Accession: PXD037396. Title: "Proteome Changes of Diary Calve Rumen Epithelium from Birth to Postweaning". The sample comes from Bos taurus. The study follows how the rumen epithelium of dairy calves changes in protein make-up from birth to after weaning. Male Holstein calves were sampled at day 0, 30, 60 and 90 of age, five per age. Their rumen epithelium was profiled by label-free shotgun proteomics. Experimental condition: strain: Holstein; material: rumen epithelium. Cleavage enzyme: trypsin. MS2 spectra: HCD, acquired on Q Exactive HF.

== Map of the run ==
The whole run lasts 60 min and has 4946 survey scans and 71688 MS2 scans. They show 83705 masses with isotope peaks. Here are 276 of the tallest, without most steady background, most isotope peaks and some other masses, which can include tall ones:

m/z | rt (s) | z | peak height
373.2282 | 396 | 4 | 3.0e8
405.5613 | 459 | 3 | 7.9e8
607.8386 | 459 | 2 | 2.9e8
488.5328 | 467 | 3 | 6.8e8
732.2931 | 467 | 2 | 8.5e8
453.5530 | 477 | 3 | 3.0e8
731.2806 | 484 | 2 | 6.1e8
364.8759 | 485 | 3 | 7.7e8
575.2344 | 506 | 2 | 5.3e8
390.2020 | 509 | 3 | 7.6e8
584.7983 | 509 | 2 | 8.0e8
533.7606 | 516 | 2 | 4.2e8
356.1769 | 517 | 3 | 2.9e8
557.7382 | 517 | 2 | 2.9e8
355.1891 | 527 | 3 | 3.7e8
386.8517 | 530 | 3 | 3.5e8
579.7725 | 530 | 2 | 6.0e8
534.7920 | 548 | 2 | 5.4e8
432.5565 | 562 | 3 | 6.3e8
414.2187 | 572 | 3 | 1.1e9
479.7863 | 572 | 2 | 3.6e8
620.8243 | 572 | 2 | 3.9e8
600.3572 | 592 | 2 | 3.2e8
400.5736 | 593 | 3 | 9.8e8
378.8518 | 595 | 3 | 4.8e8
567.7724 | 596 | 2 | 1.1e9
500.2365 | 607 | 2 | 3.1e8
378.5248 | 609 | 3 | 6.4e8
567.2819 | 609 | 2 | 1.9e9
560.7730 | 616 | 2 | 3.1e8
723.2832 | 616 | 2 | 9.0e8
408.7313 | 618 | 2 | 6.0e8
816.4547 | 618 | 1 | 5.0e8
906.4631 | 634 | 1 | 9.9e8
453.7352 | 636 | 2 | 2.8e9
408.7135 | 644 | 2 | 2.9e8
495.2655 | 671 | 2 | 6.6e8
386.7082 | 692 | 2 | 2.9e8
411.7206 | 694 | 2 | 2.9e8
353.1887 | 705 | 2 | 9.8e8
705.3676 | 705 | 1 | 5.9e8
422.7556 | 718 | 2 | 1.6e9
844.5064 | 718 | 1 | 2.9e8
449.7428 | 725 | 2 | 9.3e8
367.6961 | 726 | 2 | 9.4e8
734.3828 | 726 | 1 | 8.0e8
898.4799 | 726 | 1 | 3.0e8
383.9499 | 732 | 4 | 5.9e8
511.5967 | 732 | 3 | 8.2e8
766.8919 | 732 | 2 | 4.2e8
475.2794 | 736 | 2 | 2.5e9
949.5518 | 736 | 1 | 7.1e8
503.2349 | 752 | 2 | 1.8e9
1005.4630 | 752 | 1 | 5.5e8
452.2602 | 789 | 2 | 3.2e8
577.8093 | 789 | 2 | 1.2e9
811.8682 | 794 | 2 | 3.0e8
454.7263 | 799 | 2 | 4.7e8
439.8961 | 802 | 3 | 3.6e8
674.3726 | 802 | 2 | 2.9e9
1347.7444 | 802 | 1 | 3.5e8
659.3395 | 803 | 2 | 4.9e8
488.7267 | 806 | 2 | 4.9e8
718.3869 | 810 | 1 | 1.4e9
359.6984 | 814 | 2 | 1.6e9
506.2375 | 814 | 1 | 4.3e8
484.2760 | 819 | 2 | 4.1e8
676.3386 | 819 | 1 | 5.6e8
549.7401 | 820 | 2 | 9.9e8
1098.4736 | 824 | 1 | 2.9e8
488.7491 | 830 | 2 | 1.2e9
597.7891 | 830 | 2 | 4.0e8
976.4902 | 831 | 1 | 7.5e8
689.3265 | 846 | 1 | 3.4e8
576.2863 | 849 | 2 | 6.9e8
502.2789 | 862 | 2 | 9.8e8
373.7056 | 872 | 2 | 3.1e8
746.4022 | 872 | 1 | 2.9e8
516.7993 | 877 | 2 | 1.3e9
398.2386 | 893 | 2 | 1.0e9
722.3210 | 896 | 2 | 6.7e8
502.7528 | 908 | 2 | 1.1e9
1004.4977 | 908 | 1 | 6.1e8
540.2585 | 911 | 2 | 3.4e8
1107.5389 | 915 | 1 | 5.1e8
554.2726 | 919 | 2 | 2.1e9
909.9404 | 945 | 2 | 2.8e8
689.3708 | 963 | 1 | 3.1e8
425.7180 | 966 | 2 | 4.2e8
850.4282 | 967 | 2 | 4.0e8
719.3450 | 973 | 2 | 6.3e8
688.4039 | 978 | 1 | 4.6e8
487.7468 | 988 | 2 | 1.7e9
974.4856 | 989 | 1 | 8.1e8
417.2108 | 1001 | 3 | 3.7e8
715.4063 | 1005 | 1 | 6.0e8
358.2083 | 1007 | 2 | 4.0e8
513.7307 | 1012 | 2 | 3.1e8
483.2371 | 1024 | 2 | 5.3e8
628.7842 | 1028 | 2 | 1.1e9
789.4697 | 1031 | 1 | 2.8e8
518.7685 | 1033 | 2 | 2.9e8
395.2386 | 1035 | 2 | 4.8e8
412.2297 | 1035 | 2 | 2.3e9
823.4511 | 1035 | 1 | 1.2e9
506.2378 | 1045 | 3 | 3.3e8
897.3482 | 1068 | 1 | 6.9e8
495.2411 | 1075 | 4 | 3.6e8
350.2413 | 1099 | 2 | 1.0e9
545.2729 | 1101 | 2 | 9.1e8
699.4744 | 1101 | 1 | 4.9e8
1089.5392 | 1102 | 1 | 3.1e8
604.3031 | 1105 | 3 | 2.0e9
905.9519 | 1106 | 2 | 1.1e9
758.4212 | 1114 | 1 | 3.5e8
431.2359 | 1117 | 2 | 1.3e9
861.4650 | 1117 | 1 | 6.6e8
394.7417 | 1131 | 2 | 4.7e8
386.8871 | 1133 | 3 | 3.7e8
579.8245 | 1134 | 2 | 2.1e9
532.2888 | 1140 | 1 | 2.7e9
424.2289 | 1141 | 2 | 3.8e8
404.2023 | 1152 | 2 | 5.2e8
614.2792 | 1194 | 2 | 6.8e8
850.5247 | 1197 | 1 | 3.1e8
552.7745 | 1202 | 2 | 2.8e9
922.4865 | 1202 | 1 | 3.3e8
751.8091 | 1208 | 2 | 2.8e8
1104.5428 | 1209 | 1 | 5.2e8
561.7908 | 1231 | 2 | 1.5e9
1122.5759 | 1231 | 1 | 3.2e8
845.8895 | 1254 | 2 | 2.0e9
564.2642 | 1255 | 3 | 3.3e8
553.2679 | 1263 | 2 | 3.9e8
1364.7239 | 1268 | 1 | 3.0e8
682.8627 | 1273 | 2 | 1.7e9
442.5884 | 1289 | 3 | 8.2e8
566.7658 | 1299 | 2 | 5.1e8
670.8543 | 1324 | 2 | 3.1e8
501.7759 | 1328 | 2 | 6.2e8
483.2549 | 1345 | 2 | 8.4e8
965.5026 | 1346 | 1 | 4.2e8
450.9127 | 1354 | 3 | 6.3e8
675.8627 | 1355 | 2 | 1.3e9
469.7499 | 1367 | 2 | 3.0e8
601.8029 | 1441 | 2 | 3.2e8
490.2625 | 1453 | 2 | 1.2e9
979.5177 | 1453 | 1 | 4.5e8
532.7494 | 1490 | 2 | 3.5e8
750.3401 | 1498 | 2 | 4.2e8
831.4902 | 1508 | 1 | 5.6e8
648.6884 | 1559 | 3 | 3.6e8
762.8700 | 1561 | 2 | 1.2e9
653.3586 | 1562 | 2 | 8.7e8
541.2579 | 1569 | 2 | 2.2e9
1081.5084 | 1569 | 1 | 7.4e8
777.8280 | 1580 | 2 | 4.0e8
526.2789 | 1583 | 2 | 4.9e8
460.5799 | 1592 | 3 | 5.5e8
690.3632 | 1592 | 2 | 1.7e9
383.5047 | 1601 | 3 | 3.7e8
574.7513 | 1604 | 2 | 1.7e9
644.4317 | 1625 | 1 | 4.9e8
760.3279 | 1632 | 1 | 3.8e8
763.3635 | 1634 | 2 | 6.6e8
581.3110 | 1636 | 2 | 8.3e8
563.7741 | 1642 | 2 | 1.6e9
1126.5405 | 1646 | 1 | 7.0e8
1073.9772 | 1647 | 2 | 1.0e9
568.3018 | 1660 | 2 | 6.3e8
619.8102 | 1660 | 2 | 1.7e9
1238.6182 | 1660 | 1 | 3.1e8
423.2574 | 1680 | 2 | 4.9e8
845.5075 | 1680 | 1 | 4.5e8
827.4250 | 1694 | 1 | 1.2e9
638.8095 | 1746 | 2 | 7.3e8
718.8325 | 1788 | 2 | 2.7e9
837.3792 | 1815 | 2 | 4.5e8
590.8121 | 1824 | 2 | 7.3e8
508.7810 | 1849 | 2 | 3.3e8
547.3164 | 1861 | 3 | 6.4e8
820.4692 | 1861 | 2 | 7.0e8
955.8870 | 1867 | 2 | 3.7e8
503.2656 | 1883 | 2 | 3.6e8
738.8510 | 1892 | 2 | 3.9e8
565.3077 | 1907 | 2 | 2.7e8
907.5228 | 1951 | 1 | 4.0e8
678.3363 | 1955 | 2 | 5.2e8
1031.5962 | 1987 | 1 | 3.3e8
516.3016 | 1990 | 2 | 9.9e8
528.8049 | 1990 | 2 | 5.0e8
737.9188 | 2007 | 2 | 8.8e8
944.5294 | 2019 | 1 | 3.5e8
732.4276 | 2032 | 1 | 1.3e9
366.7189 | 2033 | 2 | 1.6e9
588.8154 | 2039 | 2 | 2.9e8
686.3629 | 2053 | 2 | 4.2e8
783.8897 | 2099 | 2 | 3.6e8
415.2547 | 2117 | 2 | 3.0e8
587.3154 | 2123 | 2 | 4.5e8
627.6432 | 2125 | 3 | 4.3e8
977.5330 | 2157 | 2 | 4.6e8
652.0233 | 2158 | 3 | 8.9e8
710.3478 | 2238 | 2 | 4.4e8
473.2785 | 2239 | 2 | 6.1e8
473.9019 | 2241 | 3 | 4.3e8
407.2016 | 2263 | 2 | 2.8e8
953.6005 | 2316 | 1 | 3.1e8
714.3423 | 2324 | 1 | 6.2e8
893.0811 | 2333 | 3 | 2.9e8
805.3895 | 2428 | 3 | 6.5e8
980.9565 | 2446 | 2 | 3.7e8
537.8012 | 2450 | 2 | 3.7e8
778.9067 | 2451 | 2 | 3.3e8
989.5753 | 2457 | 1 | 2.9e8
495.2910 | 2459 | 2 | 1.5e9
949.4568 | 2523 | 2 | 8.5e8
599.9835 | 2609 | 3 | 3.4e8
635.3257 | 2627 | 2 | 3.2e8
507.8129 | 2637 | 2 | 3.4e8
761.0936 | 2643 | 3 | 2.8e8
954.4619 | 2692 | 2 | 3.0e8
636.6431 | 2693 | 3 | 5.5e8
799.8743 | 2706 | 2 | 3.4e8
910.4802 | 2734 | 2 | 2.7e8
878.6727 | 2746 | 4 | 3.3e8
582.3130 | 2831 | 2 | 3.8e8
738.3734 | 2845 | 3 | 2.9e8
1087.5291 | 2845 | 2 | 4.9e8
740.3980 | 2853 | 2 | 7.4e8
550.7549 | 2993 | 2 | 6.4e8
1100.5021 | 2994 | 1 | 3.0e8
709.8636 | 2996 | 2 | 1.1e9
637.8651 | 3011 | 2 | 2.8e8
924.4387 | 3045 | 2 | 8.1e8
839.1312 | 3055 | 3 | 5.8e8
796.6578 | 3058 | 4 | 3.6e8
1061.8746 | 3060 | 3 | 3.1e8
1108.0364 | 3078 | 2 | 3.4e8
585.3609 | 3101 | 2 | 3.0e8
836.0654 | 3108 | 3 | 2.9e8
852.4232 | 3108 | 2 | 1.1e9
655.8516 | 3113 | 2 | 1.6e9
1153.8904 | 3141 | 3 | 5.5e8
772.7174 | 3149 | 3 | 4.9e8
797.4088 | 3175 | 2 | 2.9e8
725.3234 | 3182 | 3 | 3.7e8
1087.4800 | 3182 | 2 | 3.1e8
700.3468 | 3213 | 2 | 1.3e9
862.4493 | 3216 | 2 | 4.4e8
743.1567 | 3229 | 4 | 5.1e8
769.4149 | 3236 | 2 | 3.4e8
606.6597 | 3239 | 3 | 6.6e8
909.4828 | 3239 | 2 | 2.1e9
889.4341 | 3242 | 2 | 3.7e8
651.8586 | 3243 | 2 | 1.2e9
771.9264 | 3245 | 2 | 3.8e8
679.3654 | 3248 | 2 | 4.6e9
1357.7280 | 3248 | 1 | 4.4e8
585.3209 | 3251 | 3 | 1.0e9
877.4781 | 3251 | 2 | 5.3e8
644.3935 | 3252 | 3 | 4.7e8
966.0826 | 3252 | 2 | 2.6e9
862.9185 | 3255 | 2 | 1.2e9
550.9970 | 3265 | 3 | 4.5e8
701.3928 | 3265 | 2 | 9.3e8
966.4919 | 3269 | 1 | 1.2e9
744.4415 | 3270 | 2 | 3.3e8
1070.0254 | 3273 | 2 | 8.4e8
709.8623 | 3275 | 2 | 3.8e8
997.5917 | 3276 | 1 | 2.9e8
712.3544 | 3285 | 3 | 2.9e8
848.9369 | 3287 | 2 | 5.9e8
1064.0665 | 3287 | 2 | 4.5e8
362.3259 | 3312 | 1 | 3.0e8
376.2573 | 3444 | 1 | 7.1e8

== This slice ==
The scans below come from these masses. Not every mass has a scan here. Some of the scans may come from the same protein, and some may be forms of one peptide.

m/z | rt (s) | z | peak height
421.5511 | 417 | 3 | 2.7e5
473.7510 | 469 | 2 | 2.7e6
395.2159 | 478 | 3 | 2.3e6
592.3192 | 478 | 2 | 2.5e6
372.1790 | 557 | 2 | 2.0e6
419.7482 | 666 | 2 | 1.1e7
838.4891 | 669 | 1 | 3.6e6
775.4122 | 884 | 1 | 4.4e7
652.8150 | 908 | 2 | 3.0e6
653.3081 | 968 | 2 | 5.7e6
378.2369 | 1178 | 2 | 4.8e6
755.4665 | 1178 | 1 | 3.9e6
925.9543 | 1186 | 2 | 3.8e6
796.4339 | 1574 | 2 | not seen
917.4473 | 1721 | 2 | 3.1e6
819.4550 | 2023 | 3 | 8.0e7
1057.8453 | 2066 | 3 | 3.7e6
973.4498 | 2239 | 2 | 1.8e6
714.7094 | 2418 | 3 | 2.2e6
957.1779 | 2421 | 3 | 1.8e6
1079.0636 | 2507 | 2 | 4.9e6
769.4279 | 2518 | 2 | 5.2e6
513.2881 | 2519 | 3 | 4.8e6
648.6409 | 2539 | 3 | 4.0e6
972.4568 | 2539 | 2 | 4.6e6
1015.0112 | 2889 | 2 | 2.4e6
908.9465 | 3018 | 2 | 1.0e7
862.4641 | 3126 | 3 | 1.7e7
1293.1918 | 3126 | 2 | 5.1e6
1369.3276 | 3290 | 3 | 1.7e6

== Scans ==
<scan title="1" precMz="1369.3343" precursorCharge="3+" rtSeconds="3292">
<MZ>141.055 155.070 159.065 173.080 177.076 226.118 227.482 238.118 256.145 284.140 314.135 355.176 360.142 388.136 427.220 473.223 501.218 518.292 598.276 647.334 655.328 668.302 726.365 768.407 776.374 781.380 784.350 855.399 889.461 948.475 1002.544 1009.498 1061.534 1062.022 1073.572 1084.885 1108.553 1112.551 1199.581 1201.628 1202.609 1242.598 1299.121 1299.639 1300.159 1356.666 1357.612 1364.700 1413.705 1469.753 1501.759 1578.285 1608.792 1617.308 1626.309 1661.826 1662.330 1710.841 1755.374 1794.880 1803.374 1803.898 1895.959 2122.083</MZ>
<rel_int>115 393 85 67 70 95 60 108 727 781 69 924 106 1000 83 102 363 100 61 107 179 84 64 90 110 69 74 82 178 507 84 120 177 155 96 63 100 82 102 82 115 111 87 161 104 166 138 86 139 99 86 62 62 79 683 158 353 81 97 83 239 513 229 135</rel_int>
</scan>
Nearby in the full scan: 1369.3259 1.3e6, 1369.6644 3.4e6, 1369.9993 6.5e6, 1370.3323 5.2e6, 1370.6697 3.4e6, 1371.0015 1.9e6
Peptide: C[+39.9949]MLLPWAPTDLLDLSSSTPEPPAEHYQAILEENKEK, probability 70%
From: Tubulin tyrosine ligase like 12 (TTLL12, Q08E58), if the peptide is right
Matched peaks: 518.292 y4; 647.334 y5 +E; 776.374 y6 +E; 889.461 y7 +L; 1002.544 y8 +I; 1073.572 y9 +A; 1201.628 y10 +Q; 1364.700 y11 +Y; 1501.759 y12 +H; 1895.959 y16; 948.475 y16++; 2122.083 y18 +PE; 1061.534 y18++; 1242.598 y22++; 1299.121 y23++ +L; 1356.666 y24++ +D; 1469.753 y26++ +LL; 1626.309 y29++ +PTD; 1661.826 y30++ +A; 1803.374 y32++ +PW; 388.136 b3 +C[+39.9949]ML; 501.218 b4 +L; 598.276 b5 +P; 784.350 b6 +W; 855.399 b7 +A; 1794.880 b32++; 1617.308 y29-H2O++; 360.142 a3; 473.223 a4; 256.145 int PW-CO; 284.140 int PW; 314.135 int PTD; 355.176 int PWA; 427.220 int PTDL; 655.328 int PTDLLD; 668.302 int PWAPTD; 1662.330 y30++ isotope

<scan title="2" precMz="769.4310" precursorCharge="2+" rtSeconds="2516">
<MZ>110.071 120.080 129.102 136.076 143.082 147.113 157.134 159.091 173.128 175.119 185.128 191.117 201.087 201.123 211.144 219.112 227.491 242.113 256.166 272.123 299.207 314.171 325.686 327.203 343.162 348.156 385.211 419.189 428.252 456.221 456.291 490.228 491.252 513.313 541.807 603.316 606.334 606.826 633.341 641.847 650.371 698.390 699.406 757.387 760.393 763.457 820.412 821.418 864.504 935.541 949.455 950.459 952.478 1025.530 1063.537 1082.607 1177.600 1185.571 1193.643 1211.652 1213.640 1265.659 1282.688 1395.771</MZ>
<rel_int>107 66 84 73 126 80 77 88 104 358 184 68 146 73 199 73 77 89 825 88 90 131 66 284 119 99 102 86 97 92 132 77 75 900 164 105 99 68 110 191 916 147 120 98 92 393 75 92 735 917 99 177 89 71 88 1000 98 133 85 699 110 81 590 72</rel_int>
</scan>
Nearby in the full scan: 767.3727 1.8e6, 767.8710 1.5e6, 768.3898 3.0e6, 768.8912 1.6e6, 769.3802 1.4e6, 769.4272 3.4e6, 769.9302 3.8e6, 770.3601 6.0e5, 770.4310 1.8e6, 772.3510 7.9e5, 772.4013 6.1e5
Peptide: AALAEFATLHGPALR, probability 99%
From: Tubulin tyrosine ligase like 12 (TTLL12, Q08E58)
Matched peaks: 175.119 y1 +R; 456.291 y4 +PAL; 513.313 y5 +G; 650.371 y6 +H; 763.457 y7 +L; 864.504 y8 +T; 935.541 y9 +A; 1082.607 y10 +F; 541.807 y10++; 1211.652 y11 +E; 606.334 y11++; 1282.688 y12 +A; 641.847 y12++; 1395.771 y13 +L; 698.390 y13++; 143.082 b2 +AA; 256.166 b3 +L; 327.203 b4 +A; 603.316 b6 +EF; 1025.530 b10; 633.341 y6-NH3; 1193.643 y11-H2O; 1265.659 y12-NH3; 757.387 b8-H2O; 299.207 a4; 157.134 int AL-CO; 185.128 int AL; 191.117 int FA-CO; 201.087 int AE; 219.112 int FA; 314.171 int LAE; 348.156 int AEF; 385.211 int ALAE; 419.189 int AEFA; 110.071 immonium H; 120.080 immonium F

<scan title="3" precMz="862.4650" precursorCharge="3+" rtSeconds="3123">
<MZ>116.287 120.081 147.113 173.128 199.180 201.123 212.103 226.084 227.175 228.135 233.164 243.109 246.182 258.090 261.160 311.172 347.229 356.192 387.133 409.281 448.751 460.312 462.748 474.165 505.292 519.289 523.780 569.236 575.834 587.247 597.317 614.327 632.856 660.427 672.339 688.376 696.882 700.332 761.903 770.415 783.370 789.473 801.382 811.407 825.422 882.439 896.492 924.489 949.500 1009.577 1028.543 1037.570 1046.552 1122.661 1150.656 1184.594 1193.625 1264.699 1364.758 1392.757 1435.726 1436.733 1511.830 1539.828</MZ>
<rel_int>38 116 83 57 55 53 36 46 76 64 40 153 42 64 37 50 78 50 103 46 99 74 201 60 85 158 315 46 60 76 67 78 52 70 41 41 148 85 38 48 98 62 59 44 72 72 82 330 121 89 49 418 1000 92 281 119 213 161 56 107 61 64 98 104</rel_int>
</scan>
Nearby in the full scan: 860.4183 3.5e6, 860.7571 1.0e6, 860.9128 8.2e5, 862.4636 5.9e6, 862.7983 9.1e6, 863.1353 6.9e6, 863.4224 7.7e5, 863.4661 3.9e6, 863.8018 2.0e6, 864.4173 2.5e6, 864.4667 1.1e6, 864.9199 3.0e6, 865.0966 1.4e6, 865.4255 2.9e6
Peptide: LSQERPNVLLNQFPC[+57.0215]ESLLTVK, probability 99%
From: Tubulin tyrosine ligase like 12 (TTLL12, Q08E58)
Matched peaks: 147.113 y1 +K; 246.182 y2 +V; 347.229 y3 +T; 460.312 y4 +L; 660.427 y6 +SL; 789.473 y7 +E; 949.500 y8 +C[+57.0215]; 1046.552 y9 +P; 523.780 y9++; 1193.625 y10 +F; 597.317 y10++; 1435.726 y12 +NQ; 201.123 b2 +LS; 614.327 b5 +QER; 356.192 b6++ +P; 825.422 b7 +N; 924.489 b8 +V; 462.748 b8++; 1037.570 b9 +L; 519.289 b9++; 1150.656 b10 +L; 575.834 b10++; 1264.699 b11 +N; 632.856 b11++; 1392.757 b12 +Q; 696.882 b12++; 1539.828 b13 +F; 770.415 b13++; 1028.543 y9-H2O; 311.172 b3-H2O; 688.376 b12-NH3++; 761.903 b13-NH3++; 173.128 a2; 896.492 a8; 1009.577 a9; 1122.661 a10; 1364.758 a12; 1511.830 a13; 199.180 int LL-CO; 212.103 int PN; 227.175 int LL; 228.135 int LN; 243.109 int NQ; 258.090 int PC[+57.0215]; 387.133 int PC[+57.0215]E; 474.165 int PC[+57.0215]ES; 587.247 int PC[+57.0215]ESL; 700.332 int PC[+57.0215]ESLL; 120.081 immonium F; 1436.733 y12 isotope

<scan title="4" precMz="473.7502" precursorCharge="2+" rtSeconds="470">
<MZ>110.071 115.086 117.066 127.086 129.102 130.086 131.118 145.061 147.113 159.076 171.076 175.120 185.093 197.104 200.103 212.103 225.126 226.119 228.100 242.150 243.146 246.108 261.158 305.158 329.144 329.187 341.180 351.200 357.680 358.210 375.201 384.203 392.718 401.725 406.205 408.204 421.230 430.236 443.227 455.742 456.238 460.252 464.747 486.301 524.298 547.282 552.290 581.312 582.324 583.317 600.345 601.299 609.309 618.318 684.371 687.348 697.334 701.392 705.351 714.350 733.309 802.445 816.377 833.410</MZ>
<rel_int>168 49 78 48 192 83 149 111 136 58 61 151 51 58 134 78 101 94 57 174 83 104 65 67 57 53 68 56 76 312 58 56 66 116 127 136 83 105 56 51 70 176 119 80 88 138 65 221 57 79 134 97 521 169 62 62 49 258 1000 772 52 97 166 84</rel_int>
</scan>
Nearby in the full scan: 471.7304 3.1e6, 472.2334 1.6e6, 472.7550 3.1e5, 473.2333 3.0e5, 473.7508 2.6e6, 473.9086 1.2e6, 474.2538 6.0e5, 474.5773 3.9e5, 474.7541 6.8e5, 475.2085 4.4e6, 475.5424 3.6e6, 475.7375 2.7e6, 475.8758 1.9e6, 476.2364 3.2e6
Peptide: LQSASPSTR, probability 99%
From: Collagen alpha-1(XVII) chain (COL17A1, A6QPB3)
Matched peaks: 175.120 y1 +R; 460.252 y4 +PST; 547.282 y5 +S; 618.318 y6 +A; 705.351 y7 +S; 833.410 y8 +Q; 242.150 b2 +LQ; 443.227 y4-NH3; 601.299 y6-NH3; 687.348 y7-H2O; 816.377 y8-NH3; 408.204 y8-H2O++; 225.126 b2-NH3; 464.747 p-H2O++; 228.100 int SAS-H2O; 246.108 int SAS

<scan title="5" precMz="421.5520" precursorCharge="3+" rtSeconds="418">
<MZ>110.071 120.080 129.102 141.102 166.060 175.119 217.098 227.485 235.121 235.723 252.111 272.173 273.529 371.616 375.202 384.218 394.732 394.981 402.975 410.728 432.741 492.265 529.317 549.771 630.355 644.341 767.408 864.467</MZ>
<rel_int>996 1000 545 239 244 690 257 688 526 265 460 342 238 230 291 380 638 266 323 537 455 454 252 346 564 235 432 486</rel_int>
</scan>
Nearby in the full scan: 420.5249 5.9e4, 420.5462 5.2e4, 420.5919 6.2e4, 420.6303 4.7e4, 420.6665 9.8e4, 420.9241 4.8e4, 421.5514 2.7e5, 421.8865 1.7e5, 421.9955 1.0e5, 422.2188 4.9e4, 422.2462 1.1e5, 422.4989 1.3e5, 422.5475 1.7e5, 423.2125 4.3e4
Peptide: FNHPHTEKPR, probability 99%
From: Kelch domain-containing protein 2 (KLHDC2, Q5E9A7)
Matched peaks: 175.119 y1 +R; 272.173 y2 +P; 529.317 y4 +EK; 630.355 y5 +T; 767.408 y6 +H; 384.218 y6++; 864.467 y7 +P; 432.741 y7++; 375.202 y6-H2O++; 492.265 y8-H2O++; 549.771 y9-NH3++; 235.121 int HP; 252.111 int NH; 110.071 immonium H; 120.080 immonium F

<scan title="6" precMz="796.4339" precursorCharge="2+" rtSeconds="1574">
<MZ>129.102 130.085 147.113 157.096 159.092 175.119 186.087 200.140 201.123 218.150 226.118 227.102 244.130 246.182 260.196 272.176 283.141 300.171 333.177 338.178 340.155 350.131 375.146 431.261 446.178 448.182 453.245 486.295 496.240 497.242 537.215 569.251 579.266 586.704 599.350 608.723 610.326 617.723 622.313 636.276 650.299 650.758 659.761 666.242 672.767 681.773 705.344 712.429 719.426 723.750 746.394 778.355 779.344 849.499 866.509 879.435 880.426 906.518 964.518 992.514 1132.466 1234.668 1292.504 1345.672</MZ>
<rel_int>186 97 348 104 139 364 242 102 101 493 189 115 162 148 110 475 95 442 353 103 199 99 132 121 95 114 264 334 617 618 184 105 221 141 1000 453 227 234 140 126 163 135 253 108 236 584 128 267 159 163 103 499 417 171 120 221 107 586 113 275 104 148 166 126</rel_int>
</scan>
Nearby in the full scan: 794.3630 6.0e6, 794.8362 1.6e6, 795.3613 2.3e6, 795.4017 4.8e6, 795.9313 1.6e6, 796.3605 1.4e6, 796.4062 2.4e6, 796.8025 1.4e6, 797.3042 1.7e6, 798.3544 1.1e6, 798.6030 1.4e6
Peptide: none found

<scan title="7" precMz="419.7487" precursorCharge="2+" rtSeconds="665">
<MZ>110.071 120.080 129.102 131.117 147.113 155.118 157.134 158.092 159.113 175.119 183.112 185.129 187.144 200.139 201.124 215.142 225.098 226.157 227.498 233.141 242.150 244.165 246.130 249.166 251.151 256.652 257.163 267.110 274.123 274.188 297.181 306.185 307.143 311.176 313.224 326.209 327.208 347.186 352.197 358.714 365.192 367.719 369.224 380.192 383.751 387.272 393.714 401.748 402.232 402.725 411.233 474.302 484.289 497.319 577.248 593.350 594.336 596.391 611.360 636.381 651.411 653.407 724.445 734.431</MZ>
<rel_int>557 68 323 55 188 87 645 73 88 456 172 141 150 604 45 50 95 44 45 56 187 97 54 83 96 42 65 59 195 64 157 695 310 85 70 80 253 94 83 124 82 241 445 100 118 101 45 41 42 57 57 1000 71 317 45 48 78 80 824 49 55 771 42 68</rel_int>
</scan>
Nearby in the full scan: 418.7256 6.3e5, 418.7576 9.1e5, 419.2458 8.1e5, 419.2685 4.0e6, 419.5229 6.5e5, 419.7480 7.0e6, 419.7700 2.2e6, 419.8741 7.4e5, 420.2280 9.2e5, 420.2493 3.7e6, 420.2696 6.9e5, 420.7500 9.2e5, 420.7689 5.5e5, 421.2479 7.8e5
Peptide: NLHSIVR, probability 99%
From: Tubulin tyrosine ligase like 12 (TTLL12, Q08E58)
Matched peaks: 175.119 y1 +R; 274.188 y2 +V; 387.272 y3 +I; 474.302 y4 +S; 611.360 y5 +H; 306.185 y5++; 724.445 y6 +L; 365.192 b3 +NLH; 158.092 y1-NH3; 257.163 y2-NH3; 593.350 y5-H2O; 594.336 y5-NH3; 297.181 y5-H2O++; 347.186 b3-H2O; 200.139 a2; 411.233 p-NH3++; 183.112 int SI-H2O; 201.124 int SI; 225.098 int HS; 251.151 int LH; 110.071 immonium H
Likely interfering peptide: AIGVKPPR (2+, m/z 419.27): 185.129 b2; 242.150 b3; 369.224 y3; 497.319 y4; 596.391 y5; 653.407 y6

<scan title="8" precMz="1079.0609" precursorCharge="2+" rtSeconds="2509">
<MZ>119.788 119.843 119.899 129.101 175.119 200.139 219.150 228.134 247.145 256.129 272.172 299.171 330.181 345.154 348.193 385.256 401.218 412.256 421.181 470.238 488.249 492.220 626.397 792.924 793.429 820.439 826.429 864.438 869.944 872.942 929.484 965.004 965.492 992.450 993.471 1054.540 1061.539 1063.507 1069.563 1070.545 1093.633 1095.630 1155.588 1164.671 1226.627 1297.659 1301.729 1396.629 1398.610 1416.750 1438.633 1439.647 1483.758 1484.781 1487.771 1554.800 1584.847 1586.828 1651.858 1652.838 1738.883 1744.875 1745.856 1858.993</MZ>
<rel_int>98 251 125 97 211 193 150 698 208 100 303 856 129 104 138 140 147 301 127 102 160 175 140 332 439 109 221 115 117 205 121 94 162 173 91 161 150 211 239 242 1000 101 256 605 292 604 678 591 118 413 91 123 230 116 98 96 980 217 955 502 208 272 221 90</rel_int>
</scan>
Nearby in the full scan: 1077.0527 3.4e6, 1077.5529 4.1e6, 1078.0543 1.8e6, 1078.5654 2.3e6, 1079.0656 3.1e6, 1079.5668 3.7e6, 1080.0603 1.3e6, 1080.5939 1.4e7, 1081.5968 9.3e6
Peptide: VFTASPASVAATSFSEDTLKK, probability 99%
From: Collagen alpha-1(XVII) chain (COL17A1, A6QPB3)
Matched peaks: 820.439 y7; 1054.540 y9 +SF; 1155.588 y10 +T; 1226.627 y11 +A; 1297.659 y12 +A; 1483.758 y14 +SV; 1554.800 y15 +A; 1651.858 y16 +P; 826.429 y16++; 1738.883 y17 +S; 869.944 y17++; 247.145 b2 +VF; 348.193 b3 +T; 129.101 y1-H2O; 330.181 b3-H2O; 401.218 b4-H2O; 488.249 b5-H2O; 219.150 a2; 1070.545 p-NH3++; 256.129 int ASP

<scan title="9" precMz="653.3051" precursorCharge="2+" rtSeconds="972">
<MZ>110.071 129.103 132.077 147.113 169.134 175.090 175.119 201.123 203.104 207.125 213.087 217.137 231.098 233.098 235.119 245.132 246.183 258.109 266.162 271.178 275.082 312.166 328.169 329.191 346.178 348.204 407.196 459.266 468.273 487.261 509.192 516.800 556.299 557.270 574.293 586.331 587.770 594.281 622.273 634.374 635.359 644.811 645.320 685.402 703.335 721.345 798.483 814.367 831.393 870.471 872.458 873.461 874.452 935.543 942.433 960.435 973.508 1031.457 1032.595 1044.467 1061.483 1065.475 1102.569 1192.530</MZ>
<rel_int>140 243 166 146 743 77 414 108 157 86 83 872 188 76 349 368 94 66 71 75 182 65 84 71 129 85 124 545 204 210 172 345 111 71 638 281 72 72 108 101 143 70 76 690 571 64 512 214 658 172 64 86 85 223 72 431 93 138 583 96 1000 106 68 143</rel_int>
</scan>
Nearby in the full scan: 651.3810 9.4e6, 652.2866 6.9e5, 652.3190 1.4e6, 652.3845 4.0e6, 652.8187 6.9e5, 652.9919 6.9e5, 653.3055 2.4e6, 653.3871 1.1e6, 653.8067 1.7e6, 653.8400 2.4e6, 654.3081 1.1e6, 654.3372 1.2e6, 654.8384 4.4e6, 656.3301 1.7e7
Peptide: LMTEQEN[+0.9840]GNLR, probability 99%
From: Collagen alpha-1(XVII) chain (COL17A1, A6QPB3)
Matched peaks: 175.119 y1 +R; 459.266 y4 +GNL; 574.293 y5 +N[+0.9840]; 703.335 y6 +E; 831.393 y7 +Q; 960.435 y8 +E; 1061.483 y9 +T; 1192.530 y10 +M; 245.132 b2 +LM; 346.178 b3 +T; 271.178 y2-NH3; 557.270 y5-NH3; 814.367 y7-NH3; 407.196 y7-H2O++; 942.433 y8-H2O; 328.169 b3-H2O; 217.137 a2; 203.104 int TE-CO; 213.087 int TE-H2O; 231.098 int TE; 258.109 int EQ

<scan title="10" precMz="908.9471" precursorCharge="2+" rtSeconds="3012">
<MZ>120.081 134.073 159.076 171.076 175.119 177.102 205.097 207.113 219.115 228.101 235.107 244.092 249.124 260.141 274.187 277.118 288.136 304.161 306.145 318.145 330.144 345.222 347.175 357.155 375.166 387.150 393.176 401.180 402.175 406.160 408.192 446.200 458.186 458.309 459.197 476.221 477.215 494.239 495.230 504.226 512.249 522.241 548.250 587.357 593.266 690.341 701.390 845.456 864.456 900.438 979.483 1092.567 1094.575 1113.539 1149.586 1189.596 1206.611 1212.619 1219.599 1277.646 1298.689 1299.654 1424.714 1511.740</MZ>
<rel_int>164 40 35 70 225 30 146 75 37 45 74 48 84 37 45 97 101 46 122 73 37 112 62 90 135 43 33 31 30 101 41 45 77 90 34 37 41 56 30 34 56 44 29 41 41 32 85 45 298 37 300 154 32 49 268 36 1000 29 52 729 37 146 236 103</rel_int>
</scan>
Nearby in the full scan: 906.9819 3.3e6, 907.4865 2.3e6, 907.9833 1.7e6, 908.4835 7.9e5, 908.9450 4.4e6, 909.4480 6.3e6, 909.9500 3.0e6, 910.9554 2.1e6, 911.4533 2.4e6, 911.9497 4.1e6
Peptide: FGTSFAGGLDYNELAVR, probability 99%
From: Collagen alpha-1(XVII) chain (COL17A1, A6QPB3)
Matched peaks: 175.119 y1 +R; 274.187 y2 +V; 345.222 y3 +A; 458.309 y4 +L; 701.390 y6 +NE; 864.456 y7 +Y; 979.483 y8 +D; 1092.567 y9 +L; 1149.586 y10 +G; 1206.611 y11 +G; 1277.646 y12 +A; 1424.714 y13 +F; 1511.740 y14 +S; 205.097 b2 +FG; 306.145 b3 +T; 393.176 b4 +S; 288.136 b3-H2O; 375.166 b4-H2O; 593.266 b6-H2O; 177.102 a2; 900.438 p-NH3++; 159.076 int GT; 207.113 int SF-CO; 235.107 int SF; 244.092 int NE; 120.081 immonium F

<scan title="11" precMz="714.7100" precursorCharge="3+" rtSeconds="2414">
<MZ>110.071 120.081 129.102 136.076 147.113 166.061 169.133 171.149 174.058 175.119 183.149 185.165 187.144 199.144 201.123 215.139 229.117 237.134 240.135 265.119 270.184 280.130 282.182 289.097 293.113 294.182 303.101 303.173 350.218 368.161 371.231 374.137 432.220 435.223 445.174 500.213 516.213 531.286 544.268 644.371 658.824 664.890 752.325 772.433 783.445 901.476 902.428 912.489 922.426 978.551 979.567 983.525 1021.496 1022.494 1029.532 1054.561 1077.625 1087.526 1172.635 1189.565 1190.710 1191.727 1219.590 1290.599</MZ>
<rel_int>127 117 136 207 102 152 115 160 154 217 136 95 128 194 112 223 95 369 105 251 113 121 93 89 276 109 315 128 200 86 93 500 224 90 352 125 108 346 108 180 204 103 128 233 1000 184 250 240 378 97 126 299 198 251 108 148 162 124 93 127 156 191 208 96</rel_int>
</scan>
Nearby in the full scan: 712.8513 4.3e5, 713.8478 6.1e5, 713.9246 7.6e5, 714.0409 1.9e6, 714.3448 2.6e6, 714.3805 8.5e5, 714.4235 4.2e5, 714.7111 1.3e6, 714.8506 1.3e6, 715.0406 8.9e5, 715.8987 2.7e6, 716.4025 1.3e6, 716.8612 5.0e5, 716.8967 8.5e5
Peptide: EKLPLAISPAGYPC[+57.0215]DHVFK, probability 90%
From: Tubulin tyrosine ligase like 12 (TTLL12, Q08E58)
Matched peaks: 147.113 y1 +K; 294.182 y2 +F; 902.428 y7; 1290.599 y11; 371.231 b3 +EKL; 1077.625 b11; 129.102 y1-H2O; 240.135 b2-H2O; 282.182 b5-H2O++; 110.071 immonium H; 120.081 immonium F; 136.076 immonium Y

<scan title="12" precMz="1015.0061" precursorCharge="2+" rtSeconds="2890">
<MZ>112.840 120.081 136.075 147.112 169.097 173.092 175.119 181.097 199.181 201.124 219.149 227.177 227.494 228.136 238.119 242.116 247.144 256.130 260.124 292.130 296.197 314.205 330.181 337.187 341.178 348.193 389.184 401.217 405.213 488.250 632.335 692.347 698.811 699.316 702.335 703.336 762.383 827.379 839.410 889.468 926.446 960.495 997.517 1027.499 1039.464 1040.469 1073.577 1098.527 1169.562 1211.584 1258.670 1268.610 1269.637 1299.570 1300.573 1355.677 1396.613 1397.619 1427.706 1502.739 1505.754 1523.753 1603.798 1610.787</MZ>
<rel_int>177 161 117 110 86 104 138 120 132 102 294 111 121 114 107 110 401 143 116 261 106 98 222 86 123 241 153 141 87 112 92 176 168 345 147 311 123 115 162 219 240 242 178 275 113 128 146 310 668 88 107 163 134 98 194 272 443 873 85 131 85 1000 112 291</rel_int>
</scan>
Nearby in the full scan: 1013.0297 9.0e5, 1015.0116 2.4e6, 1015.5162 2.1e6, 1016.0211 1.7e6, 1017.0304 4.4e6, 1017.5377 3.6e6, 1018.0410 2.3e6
Against scan 8, the neutral mass is about 128.11 Da lighter. Recurring here: that scan's b2 and b3. Shifted by that mass: that scan's y9 to 926.446 (y8 here), y10 to 1027.499 (y9 here), y11 to 1098.527 (y10 here), y12 to 1169.562 (y11 here), y14 to 1355.677 (y13 here).
Peptide: VFTASPASVAATSFSEDTLK, probability 99%
From: Collagen alpha-1(XVII) chain (COL17A1, A6QPB3)
Matched peaks: 147.112 y1 +K; 692.347 y6; 839.410 y7 +F; 926.446 y8 +S; 1027.499 y9 +T; 1098.527 y10 +A; 1169.562 y11 +A; 1355.677 y13 +SV; 1523.753 y15 +PA; 762.383 y15++; 1610.787 y16 +S; 247.144 b2 +VF; 348.193 b3 +T; 1505.754 y15-H2O; 330.181 b3-H2O; 401.217 b4-H2O; 488.250 b5-H2O; 219.149 a2; 169.097 int PA; 173.092 int TA; 238.119 int ASP-H2O; 256.130 int ASP; 260.124 int TAS; 120.081 immonium F

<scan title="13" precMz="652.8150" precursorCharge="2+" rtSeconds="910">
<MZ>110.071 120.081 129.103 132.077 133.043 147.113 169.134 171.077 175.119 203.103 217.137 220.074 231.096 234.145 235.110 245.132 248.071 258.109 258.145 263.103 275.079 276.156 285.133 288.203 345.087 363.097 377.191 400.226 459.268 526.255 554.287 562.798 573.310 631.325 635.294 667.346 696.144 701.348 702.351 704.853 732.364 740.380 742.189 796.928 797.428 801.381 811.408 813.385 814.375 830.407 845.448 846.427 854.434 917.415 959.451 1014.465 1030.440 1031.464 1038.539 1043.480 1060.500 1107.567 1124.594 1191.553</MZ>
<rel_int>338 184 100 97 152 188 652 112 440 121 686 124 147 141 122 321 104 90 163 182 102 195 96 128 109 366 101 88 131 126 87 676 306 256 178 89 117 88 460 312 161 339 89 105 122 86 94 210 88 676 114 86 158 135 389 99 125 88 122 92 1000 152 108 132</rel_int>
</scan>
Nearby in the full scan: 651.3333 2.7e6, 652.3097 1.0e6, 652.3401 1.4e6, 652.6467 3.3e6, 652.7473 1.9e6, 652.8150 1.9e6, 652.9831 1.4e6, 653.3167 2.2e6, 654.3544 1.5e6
Against scan 9, this peptide measures about 0.98 Da lighter. Shared peaks include scan 9's b2, y1 and y4. Moved by the same mass: scan 9's y5 to 573.310, y6 to 702.351, y7 to 830.407, y8 to 959.451, y9 to 1060.500.
Peptide: LMTEQENGNLR, probability 99%
From: Collagen alpha-1(XVII) chain (COL17A1, A6QPB3)
Matched peaks: 175.119 y1 +R; 288.203 y2 +L; 459.268 y4 +GN; 573.310 y5 +N; 702.351 y6 +E; 830.407 y7 +Q; 959.451 y8 +E; 1060.500 y9 +T; 245.132 b2 +LM; 813.385 y7-NH3; 1043.480 y9-NH3; 217.137 a2

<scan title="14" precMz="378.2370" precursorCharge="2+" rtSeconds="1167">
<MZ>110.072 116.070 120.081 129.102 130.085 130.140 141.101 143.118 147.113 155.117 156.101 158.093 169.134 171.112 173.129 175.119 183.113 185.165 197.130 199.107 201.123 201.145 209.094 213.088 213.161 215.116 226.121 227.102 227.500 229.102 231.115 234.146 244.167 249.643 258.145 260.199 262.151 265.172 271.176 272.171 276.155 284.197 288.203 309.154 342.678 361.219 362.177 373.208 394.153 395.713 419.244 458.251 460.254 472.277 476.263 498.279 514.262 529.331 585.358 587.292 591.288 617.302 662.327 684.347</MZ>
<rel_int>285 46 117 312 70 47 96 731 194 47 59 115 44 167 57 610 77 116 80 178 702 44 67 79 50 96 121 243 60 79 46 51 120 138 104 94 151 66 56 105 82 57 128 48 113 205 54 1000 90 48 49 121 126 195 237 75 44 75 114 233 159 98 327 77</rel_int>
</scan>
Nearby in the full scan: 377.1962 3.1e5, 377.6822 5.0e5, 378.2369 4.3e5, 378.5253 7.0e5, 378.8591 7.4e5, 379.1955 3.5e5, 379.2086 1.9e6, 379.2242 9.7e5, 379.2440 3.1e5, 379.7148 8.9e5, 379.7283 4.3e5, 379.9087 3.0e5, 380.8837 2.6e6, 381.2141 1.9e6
Peptide: GILVPEK, probability 98%
From: Serine--tRNA ligase, cytoplasmic (SARS1, Q9GMB8)
Matched peaks: 147.113 y1 +K; 276.155 y2 +E; 373.208 y3 +P; 472.277 y4 +V; 585.358 y5 +L; 171.112 b2 +GI; 284.197 b3 +L; 129.102 y1-H2O; 130.085 y1-NH3; 258.145 y2-H2O; 143.118 a2
Likely interfering peptide: DLDKADGMIR (3+, m/z 378.53): 175.119 y1; 288.203 y2; 419.244 y3; 476.263 y4; 591.288 y5; 662.327 y6

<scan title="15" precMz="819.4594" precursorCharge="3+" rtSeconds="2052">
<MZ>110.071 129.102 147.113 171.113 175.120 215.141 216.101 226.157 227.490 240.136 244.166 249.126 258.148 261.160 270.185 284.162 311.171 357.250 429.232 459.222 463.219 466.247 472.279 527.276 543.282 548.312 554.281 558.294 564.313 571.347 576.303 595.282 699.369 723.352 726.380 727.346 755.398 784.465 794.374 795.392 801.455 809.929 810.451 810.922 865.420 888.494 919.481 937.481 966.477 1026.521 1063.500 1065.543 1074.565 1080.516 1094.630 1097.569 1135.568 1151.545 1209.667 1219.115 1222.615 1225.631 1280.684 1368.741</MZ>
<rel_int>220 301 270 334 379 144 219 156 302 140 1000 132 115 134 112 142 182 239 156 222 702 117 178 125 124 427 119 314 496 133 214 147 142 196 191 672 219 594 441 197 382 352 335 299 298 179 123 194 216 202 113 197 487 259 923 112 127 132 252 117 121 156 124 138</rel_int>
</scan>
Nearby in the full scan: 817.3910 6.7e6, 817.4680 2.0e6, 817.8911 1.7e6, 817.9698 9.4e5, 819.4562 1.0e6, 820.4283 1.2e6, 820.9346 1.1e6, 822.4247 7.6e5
Peptide: not identified

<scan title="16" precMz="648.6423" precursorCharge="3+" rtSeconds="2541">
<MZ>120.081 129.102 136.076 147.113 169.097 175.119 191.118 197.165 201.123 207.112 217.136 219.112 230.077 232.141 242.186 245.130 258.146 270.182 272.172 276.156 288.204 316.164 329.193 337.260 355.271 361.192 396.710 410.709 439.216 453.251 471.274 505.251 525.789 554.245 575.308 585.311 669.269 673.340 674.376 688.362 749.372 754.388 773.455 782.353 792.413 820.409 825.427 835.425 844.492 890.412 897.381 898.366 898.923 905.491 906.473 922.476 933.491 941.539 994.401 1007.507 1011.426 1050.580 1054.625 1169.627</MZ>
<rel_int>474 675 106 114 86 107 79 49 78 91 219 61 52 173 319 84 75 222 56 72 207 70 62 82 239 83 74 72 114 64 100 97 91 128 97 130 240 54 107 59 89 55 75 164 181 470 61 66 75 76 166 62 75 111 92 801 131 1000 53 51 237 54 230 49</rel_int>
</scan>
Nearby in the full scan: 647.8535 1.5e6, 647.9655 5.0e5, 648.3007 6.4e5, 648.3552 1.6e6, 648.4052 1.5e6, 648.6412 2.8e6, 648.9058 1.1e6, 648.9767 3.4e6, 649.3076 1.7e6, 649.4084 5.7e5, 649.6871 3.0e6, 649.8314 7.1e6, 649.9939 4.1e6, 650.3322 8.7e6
Peptide: FSNRPFALNDLDDYEK, probability 99%
From: Tubulin tyrosine ligase like 12 (TTLL12, Q08E58)
Matched peaks: 147.113 y1 +K; 276.156 y2 +E; 439.216 y3 +Y; 554.245 y4 +D; 669.269 y5 +D; 782.353 y6 +L; 897.381 y7 +D; 1011.426 y8 +N; 898.923 y15++; 505.251 b4; 749.372 b6 +PF; 820.409 b7 +A; 410.709 b7++; 933.491 b8 +L; 129.102 y1-H2O; 258.146 y2-H2O; 994.401 y8-NH3; 890.412 b15-H2O++; 207.112 a2; 792.413 a7; 316.164 int PFA; 120.081 immonium F; 136.076 immonium Y
Likely interfering peptide: LKLPAVVTADLR (2+, m/z 648.40): 175.119 y1; 242.186 b2; 288.204 y2; 355.271 b3; 773.455 y7; 844.492 y8; 941.539 y9; 1054.625 y10

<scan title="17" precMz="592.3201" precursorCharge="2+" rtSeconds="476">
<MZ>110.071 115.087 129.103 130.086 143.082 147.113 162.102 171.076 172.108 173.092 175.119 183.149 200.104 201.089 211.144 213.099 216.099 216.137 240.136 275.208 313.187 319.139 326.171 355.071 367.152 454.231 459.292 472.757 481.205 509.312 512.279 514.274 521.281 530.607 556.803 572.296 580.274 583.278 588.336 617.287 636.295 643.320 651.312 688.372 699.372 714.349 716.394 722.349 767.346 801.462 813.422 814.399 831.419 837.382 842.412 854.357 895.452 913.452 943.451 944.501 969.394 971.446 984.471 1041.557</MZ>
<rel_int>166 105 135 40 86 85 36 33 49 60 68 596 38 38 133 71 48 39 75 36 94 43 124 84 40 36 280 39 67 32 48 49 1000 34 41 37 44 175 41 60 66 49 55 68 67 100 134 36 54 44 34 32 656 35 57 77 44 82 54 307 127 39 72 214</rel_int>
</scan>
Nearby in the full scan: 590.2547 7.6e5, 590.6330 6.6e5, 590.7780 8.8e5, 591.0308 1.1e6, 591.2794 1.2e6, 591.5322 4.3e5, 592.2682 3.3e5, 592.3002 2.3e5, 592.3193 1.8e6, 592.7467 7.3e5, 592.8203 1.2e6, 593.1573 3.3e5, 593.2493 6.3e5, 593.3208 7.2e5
Peptide: AAPIDQEPSKK, probability 99%
From: Serine--tRNA ligase, cytoplasmic (SARS1, Q9GMB8)
Matched peaks: 147.113 y1 +K; 275.208 y2 +K; 459.292 y4 +PS; 588.336 y5 +E; 716.394 y6 +Q; 831.419 y7 +D; 944.501 y8 +I; 472.757 y8++; 1041.557 y9 +P; 521.281 y9++; 556.803 y10++ +A; 143.082 b2 +AA; 240.136 b3 +P; 129.103 y1-H2O; 130.086 y1-NH3; 699.372 y6-NH3; 813.422 y7-H2O; 814.399 y7-NH3; 512.279 y9-H2O++; 115.087 a2; 183.149 int PI-CO; 211.144 int PI; 313.187 int PSK; 326.171 int PID; 454.231 int PIDQ

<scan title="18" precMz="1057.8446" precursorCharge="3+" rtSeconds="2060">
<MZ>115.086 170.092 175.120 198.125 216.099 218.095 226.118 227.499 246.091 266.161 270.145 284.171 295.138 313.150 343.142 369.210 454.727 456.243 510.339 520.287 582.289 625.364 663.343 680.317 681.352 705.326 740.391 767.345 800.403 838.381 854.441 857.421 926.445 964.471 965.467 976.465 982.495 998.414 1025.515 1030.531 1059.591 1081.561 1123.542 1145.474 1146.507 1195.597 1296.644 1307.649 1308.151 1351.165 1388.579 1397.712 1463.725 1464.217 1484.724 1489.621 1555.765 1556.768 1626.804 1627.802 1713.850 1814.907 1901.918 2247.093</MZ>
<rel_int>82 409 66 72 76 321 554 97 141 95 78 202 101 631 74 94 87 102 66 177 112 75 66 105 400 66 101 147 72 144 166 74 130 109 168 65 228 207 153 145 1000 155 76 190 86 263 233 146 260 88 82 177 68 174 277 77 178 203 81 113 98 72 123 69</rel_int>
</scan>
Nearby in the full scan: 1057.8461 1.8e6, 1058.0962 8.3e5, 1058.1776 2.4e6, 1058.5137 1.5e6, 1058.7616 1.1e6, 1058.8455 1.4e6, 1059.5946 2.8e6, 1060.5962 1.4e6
Peptide: NMPQSPTAVSTGVSTSAASTTNVQNDDLLHK, probability 99%
From: Collagen alpha-1(XVII) chain (COL17A1, A6QPB3)
Matched peaks: 284.171 y2 +HK; 510.339 y4 +LL; 625.364 y5 +D; 740.391 y6 +D; 854.441 y7 +N; 982.495 y8 +Q; 1081.561 y9 +V; 1195.597 y10 +N; 1296.644 y11 +T; 1397.712 y12 +T; 1484.724 y13 +S; 1555.765 y14 +A; 1626.804 y15 +A; 1713.850 y16 +S; 857.421 y16++; 1901.918 y18 +ST; 1123.542 y22++; 1307.649 y26++; 1351.165 y27++ +S; 1463.725 y29++ +PQ; 246.091 b2 +NM; 343.142 b3 +P; 926.445 b9; 266.161 y2-H2O; 964.471 y8-H2O; 965.467 y8-NH3; 218.095 a2; 270.145 int PTA; 295.138 int PQS-H2O; 313.150 int PQS; 369.210 int PTAV; 456.243 int PTAVS; 582.289 int PQSPTA; 1308.151 y26++ isotope; 1464.217 y29++ isotope; 1556.768 y14 isotope; 1627.802 y15 isotope

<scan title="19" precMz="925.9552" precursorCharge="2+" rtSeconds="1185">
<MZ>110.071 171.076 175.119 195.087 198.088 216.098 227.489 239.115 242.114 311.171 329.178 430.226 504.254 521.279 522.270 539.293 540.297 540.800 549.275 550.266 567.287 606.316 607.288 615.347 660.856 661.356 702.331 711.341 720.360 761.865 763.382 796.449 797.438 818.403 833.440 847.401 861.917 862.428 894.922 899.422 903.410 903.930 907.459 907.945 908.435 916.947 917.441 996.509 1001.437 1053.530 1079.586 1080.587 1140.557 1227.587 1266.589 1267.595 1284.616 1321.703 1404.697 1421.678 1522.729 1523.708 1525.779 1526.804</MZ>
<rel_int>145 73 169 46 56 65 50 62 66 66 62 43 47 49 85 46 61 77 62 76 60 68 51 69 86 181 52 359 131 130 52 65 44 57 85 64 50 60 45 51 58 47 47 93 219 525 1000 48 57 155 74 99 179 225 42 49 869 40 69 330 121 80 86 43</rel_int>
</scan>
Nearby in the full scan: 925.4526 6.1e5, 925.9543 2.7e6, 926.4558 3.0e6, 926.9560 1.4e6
Peptide: QSLTHGSSGYINSSGSLR, probability 99%
From: Collagen alpha-1(XVII) chain (COL17A1, A6QPB3)
Matched peaks: 175.119 y1 +R; 606.316 y6; 720.360 y7 +N; 833.440 y8 +I; 996.509 y9 +Y; 1053.530 y10 +G; 1140.557 y11 +S; 1227.587 y12 +S; 1284.616 y13 +G; 1421.678 y14 +H; 1522.729 y15 +T; 761.865 y15++; 818.403 y16++ +L; 861.917 y17++ +S; 216.098 b2 +QS; 329.178 b3 +L; 430.226 b4 +T; 567.287 b5 +H; 711.341 b7 +GS; 1266.589 y13-H2O; 1267.595 y13-NH3; 702.331 y14-H2O++; 198.088 b2-H2O; 311.171 b3-H2O; 549.275 b5-H2O; 550.266 b5-NH3; 607.288 b6-NH3; 1001.437 b10-NH3; 539.293 a5; 916.947 p-H2O++; 917.441 p-NH3++; 195.087 int HG; 239.115 int TH; 110.071 immonium H

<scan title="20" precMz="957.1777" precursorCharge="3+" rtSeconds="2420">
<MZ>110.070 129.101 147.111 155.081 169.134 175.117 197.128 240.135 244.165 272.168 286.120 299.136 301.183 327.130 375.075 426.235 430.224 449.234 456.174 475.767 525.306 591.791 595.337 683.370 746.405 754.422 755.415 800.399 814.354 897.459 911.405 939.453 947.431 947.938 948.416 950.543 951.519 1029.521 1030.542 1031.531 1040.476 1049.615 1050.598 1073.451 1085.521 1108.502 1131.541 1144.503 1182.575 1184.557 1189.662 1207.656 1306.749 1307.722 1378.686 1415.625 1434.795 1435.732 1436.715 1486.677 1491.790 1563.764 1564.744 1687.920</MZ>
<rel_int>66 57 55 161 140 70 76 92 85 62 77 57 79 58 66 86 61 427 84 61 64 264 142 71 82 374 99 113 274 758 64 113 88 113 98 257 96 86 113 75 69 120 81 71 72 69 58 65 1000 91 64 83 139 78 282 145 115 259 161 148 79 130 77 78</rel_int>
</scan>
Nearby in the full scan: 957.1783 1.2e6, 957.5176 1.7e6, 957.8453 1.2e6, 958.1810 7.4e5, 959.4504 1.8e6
Peptide: KAVQGGAAAPVVGTVQGPVPGMPPMTQAPR, probability 99%
From: U1 small nuclear ribonucleoprotein A (SNRPA, Q2KIR1)
Matched peaks: 175.117 y1 +R; 272.168 y2 +P; 800.399 y7; 897.459 y8 +P; 449.234 y8++; 1085.521 y10 +GM; 1182.575 y11 +P; 591.791 y11++; 1378.686 y13 +PV; 1435.732 y14 +G; 1563.764 y15 +Q; 683.370 b8; 754.422 b9 +A; 426.235 b10++ +P; 950.543 b11 +V; 475.767 b11++; 1049.615 b12 +V; 525.306 b12++; 1207.656 b14 +GT; 1306.749 b15 +V; 1434.795 b16 +Q; 1491.790 b17 +G; 746.405 b17++; 1687.920 b19 +PV; 1189.662 b14-H2O; 595.337 b14-H2O++; 951.519 p-NH3+++; 155.081 int GP; 169.134 int PV-CO; 197.128 int PV; 240.135 int AAP; 286.120 int PGM

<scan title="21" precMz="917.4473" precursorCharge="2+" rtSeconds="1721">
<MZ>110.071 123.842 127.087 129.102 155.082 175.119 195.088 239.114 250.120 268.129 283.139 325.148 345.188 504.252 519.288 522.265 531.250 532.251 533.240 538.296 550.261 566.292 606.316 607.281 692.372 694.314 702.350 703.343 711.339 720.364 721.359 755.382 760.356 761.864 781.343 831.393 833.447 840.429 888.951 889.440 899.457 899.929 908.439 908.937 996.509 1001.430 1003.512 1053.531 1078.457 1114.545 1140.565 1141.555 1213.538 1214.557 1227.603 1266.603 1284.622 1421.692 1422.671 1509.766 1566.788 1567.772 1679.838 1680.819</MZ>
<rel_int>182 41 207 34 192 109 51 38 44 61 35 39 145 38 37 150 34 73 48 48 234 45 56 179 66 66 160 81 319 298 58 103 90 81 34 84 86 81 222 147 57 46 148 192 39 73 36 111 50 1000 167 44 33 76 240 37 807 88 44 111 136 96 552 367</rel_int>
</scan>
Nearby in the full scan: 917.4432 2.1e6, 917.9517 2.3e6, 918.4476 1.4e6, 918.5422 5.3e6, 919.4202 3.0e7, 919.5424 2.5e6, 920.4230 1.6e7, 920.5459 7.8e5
Against scan 19, this peptide measures about 17.02 Da lighter. Recurring here: that scan's y8, y9, y10, y11, y12, y13, y14 and y15++. Moved by the same mass: scan 19's b5 to 550.261, b7 to 694.314.
Peptide: [-17.0265]-QSLTHGSSGYINSSGSLR, probability 90%
From: Collagen alpha-1(XVII) chain (COL17A1, A6QPB3)
Matched peaks: 175.119 y1 +R; 519.288 y5; 606.316 y6 +S; 720.364 y7 +N; 833.447 y8 +I; 996.509 y9 +Y; 1053.531 y10 +G; 1140.565 y11 +S; 1227.603 y12 +S; 1284.622 y13 +G; 1421.692 y14 +H; 711.339 y14++; 761.864 y15++ +T; 550.261 b5; 607.281 b6 +G; 694.314 b7 +S; 781.343 b8 +S; 1001.430 b10 +GY; 702.350 y7-H2O; 703.343 y7-NH3; 1266.603 y13-H2O; 532.251 b5-H2O; 533.240 b5-NH3; 522.265 a5; 908.439 p-H2O++; 908.937 p-NH3++; 195.088 int HG; 239.114 int TH; 110.071 immonium H

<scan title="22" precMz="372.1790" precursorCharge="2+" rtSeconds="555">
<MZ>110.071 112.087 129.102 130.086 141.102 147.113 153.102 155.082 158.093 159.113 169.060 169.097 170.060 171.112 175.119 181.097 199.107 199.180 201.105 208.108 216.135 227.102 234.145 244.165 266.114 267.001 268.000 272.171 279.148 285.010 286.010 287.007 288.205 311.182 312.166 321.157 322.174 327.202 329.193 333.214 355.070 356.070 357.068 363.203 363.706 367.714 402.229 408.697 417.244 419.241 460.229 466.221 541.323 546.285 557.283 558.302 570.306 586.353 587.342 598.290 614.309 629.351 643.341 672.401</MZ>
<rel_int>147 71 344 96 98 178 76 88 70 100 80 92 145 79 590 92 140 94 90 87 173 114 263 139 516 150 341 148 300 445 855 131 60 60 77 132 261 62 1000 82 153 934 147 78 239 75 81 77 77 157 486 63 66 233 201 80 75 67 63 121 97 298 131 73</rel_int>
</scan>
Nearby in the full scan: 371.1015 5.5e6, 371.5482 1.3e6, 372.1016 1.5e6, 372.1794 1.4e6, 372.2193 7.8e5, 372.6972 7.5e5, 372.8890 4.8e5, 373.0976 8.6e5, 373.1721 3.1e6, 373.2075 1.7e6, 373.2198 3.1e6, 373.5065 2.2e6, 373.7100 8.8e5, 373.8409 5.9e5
Peptide: EGPMGPR, probability 99%
From: Collagen alpha-1(XVII) chain (COL17A1, A6QPB3)
Matched peaks: 175.119 y1 +R; 272.171 y2 +P; 329.193 y3 +G; 460.229 y4 +M; 557.283 y5 +P; 279.148 y5++; 614.309 y6 +G; 158.093 y1-NH3; 311.182 y3-H2O; 312.166 y3-NH3; 169.060 b2-H2O; 266.114 b3-H2O; 112.087 immonium R-NH3

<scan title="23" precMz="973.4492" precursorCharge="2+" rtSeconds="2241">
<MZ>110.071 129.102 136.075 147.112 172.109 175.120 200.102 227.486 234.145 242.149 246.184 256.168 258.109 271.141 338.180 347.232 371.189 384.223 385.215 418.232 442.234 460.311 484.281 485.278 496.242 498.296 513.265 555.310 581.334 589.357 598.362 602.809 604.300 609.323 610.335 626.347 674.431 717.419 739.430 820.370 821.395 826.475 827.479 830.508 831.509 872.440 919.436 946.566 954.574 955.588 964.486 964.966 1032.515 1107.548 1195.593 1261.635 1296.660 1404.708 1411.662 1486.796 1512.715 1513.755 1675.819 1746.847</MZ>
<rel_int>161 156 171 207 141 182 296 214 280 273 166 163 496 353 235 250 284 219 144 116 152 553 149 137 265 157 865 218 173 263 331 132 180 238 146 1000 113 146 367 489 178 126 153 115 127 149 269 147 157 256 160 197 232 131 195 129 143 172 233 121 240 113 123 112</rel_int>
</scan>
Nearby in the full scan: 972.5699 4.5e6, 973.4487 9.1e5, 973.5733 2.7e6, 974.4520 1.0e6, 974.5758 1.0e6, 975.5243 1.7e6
Peptide: QAAYTDTYLVSEAN[+0.9840]GDVK, probability 95%
From: Collagen alpha-1(XVII) chain (COL17A1, A6QPB3)
Matched peaks: 147.112 y1 +K; 246.184 y2 +V; 418.232 y4 +GD; 604.300 y6 +AN[+0.9840]; 820.370 y8 +SE; 919.436 y9 +V; 1032.515 y10 +L; 1195.593 y11 +Y; 1411.662 y13 +DT; 1512.715 y14 +T; 200.102 b2 +QA; 271.141 b3 +A; 129.102 y1-H2O; 172.109 a2; 136.075 immonium Y

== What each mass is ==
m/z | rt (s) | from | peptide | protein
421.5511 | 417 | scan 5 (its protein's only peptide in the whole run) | FNHPHTEKPR | KLHDC2 (rests on one peptide)
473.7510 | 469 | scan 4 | LQSASPSTR | COL17A1
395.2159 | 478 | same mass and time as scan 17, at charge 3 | AAPIDQEPSKK | SARS1
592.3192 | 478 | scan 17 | AAPIDQEPSKK | SARS1
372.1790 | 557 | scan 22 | EGPMGPR | COL17A1
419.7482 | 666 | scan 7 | NLHSIVR | TTLL12
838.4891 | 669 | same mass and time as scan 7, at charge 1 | NLHSIVR | TTLL12
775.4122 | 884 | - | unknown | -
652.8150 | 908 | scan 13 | LMTEQENGNLR | COL17A1
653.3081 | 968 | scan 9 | LMTEQEN[+0.9840]GNLR | COL17A1
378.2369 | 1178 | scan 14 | GILVPEK | SARS1
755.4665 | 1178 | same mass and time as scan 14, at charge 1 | GILVPEK | SARS1
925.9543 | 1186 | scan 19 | QSLTHGSSGYINSSGSLR | COL17A1
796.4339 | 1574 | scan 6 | unknown | -
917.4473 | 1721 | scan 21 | [-17.0265]-QSLTHGSSGYINSSGSLR | COL17A1
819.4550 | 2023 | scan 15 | unknown | -
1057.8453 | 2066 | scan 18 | NMPQSPTAVSTGVSTSAASTTNVQNDDLLHK | COL17A1
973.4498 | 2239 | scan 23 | QAAYTDTYLVSEAN[+0.9840]GDVK | COL17A1
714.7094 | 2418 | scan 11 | EKLPLAISPAGYPC[+57.0215]DHVFK | TTLL12
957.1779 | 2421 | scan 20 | KAVQGGAAAPVVGTVQGPVPGMPPMTQAPR | SNRPA
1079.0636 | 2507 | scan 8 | VFTASPASVAATSFSEDTLKK | COL17A1
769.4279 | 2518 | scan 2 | AALAEFATLHGPALR | TTLL12
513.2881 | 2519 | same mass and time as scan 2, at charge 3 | AALAEFATLHGPALR | TTLL12
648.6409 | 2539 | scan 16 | FSNRPFALNDLDDYEK | TTLL12
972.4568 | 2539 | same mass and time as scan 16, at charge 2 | FSNRPFALNDLDDYEK | TTLL12
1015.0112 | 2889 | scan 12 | VFTASPASVAATSFSEDTLK | COL17A1
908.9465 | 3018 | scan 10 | FGTSFAGGLDYNELAVR | COL17A1
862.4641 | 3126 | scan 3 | LSQERPNVLLNQFPC[+57.0215]ESLLTVK | TTLL12
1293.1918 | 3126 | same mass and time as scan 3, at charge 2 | LSQERPNVLLNQFPC[+57.0215]ESLLTVK | TTLL12
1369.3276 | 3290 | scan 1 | C[+39.9949]MLLPWAPTDLLDLSSSTPEPPAEHYQAILEENKEK (uncertain) | TTLL12, if the peptide is right

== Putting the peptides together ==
- Scans 2, 3, 7, 11 and 16: 5 peptides of Tubulin tyrosine ligase like 12 (TTLL12, Q08E58). These scans cover residues 36-50, 299-317, 358-379, 445-451 and 506-521 of its 655 residues. Scan 1 may belong here too.
- Scans 4, 8, 9, 10, 12, 13, 18, 19, 21, 22 and 23: 9 peptides of Collagen alpha-1(XVII) chain (COL17A1, A6QPB3). These scans cover residues 55-72, 147-155, 311-341, 371-391, 394-411, 562-572, 632-638 and 1346-1362 of its 1473 residues.
- Scans 14 and 17: 2 peptides of Serine--tRNA ligase, cytoplasmic (SARS1, Q9GMB8). These scans cover residues 449-455 and 473-483 of its 514 residues.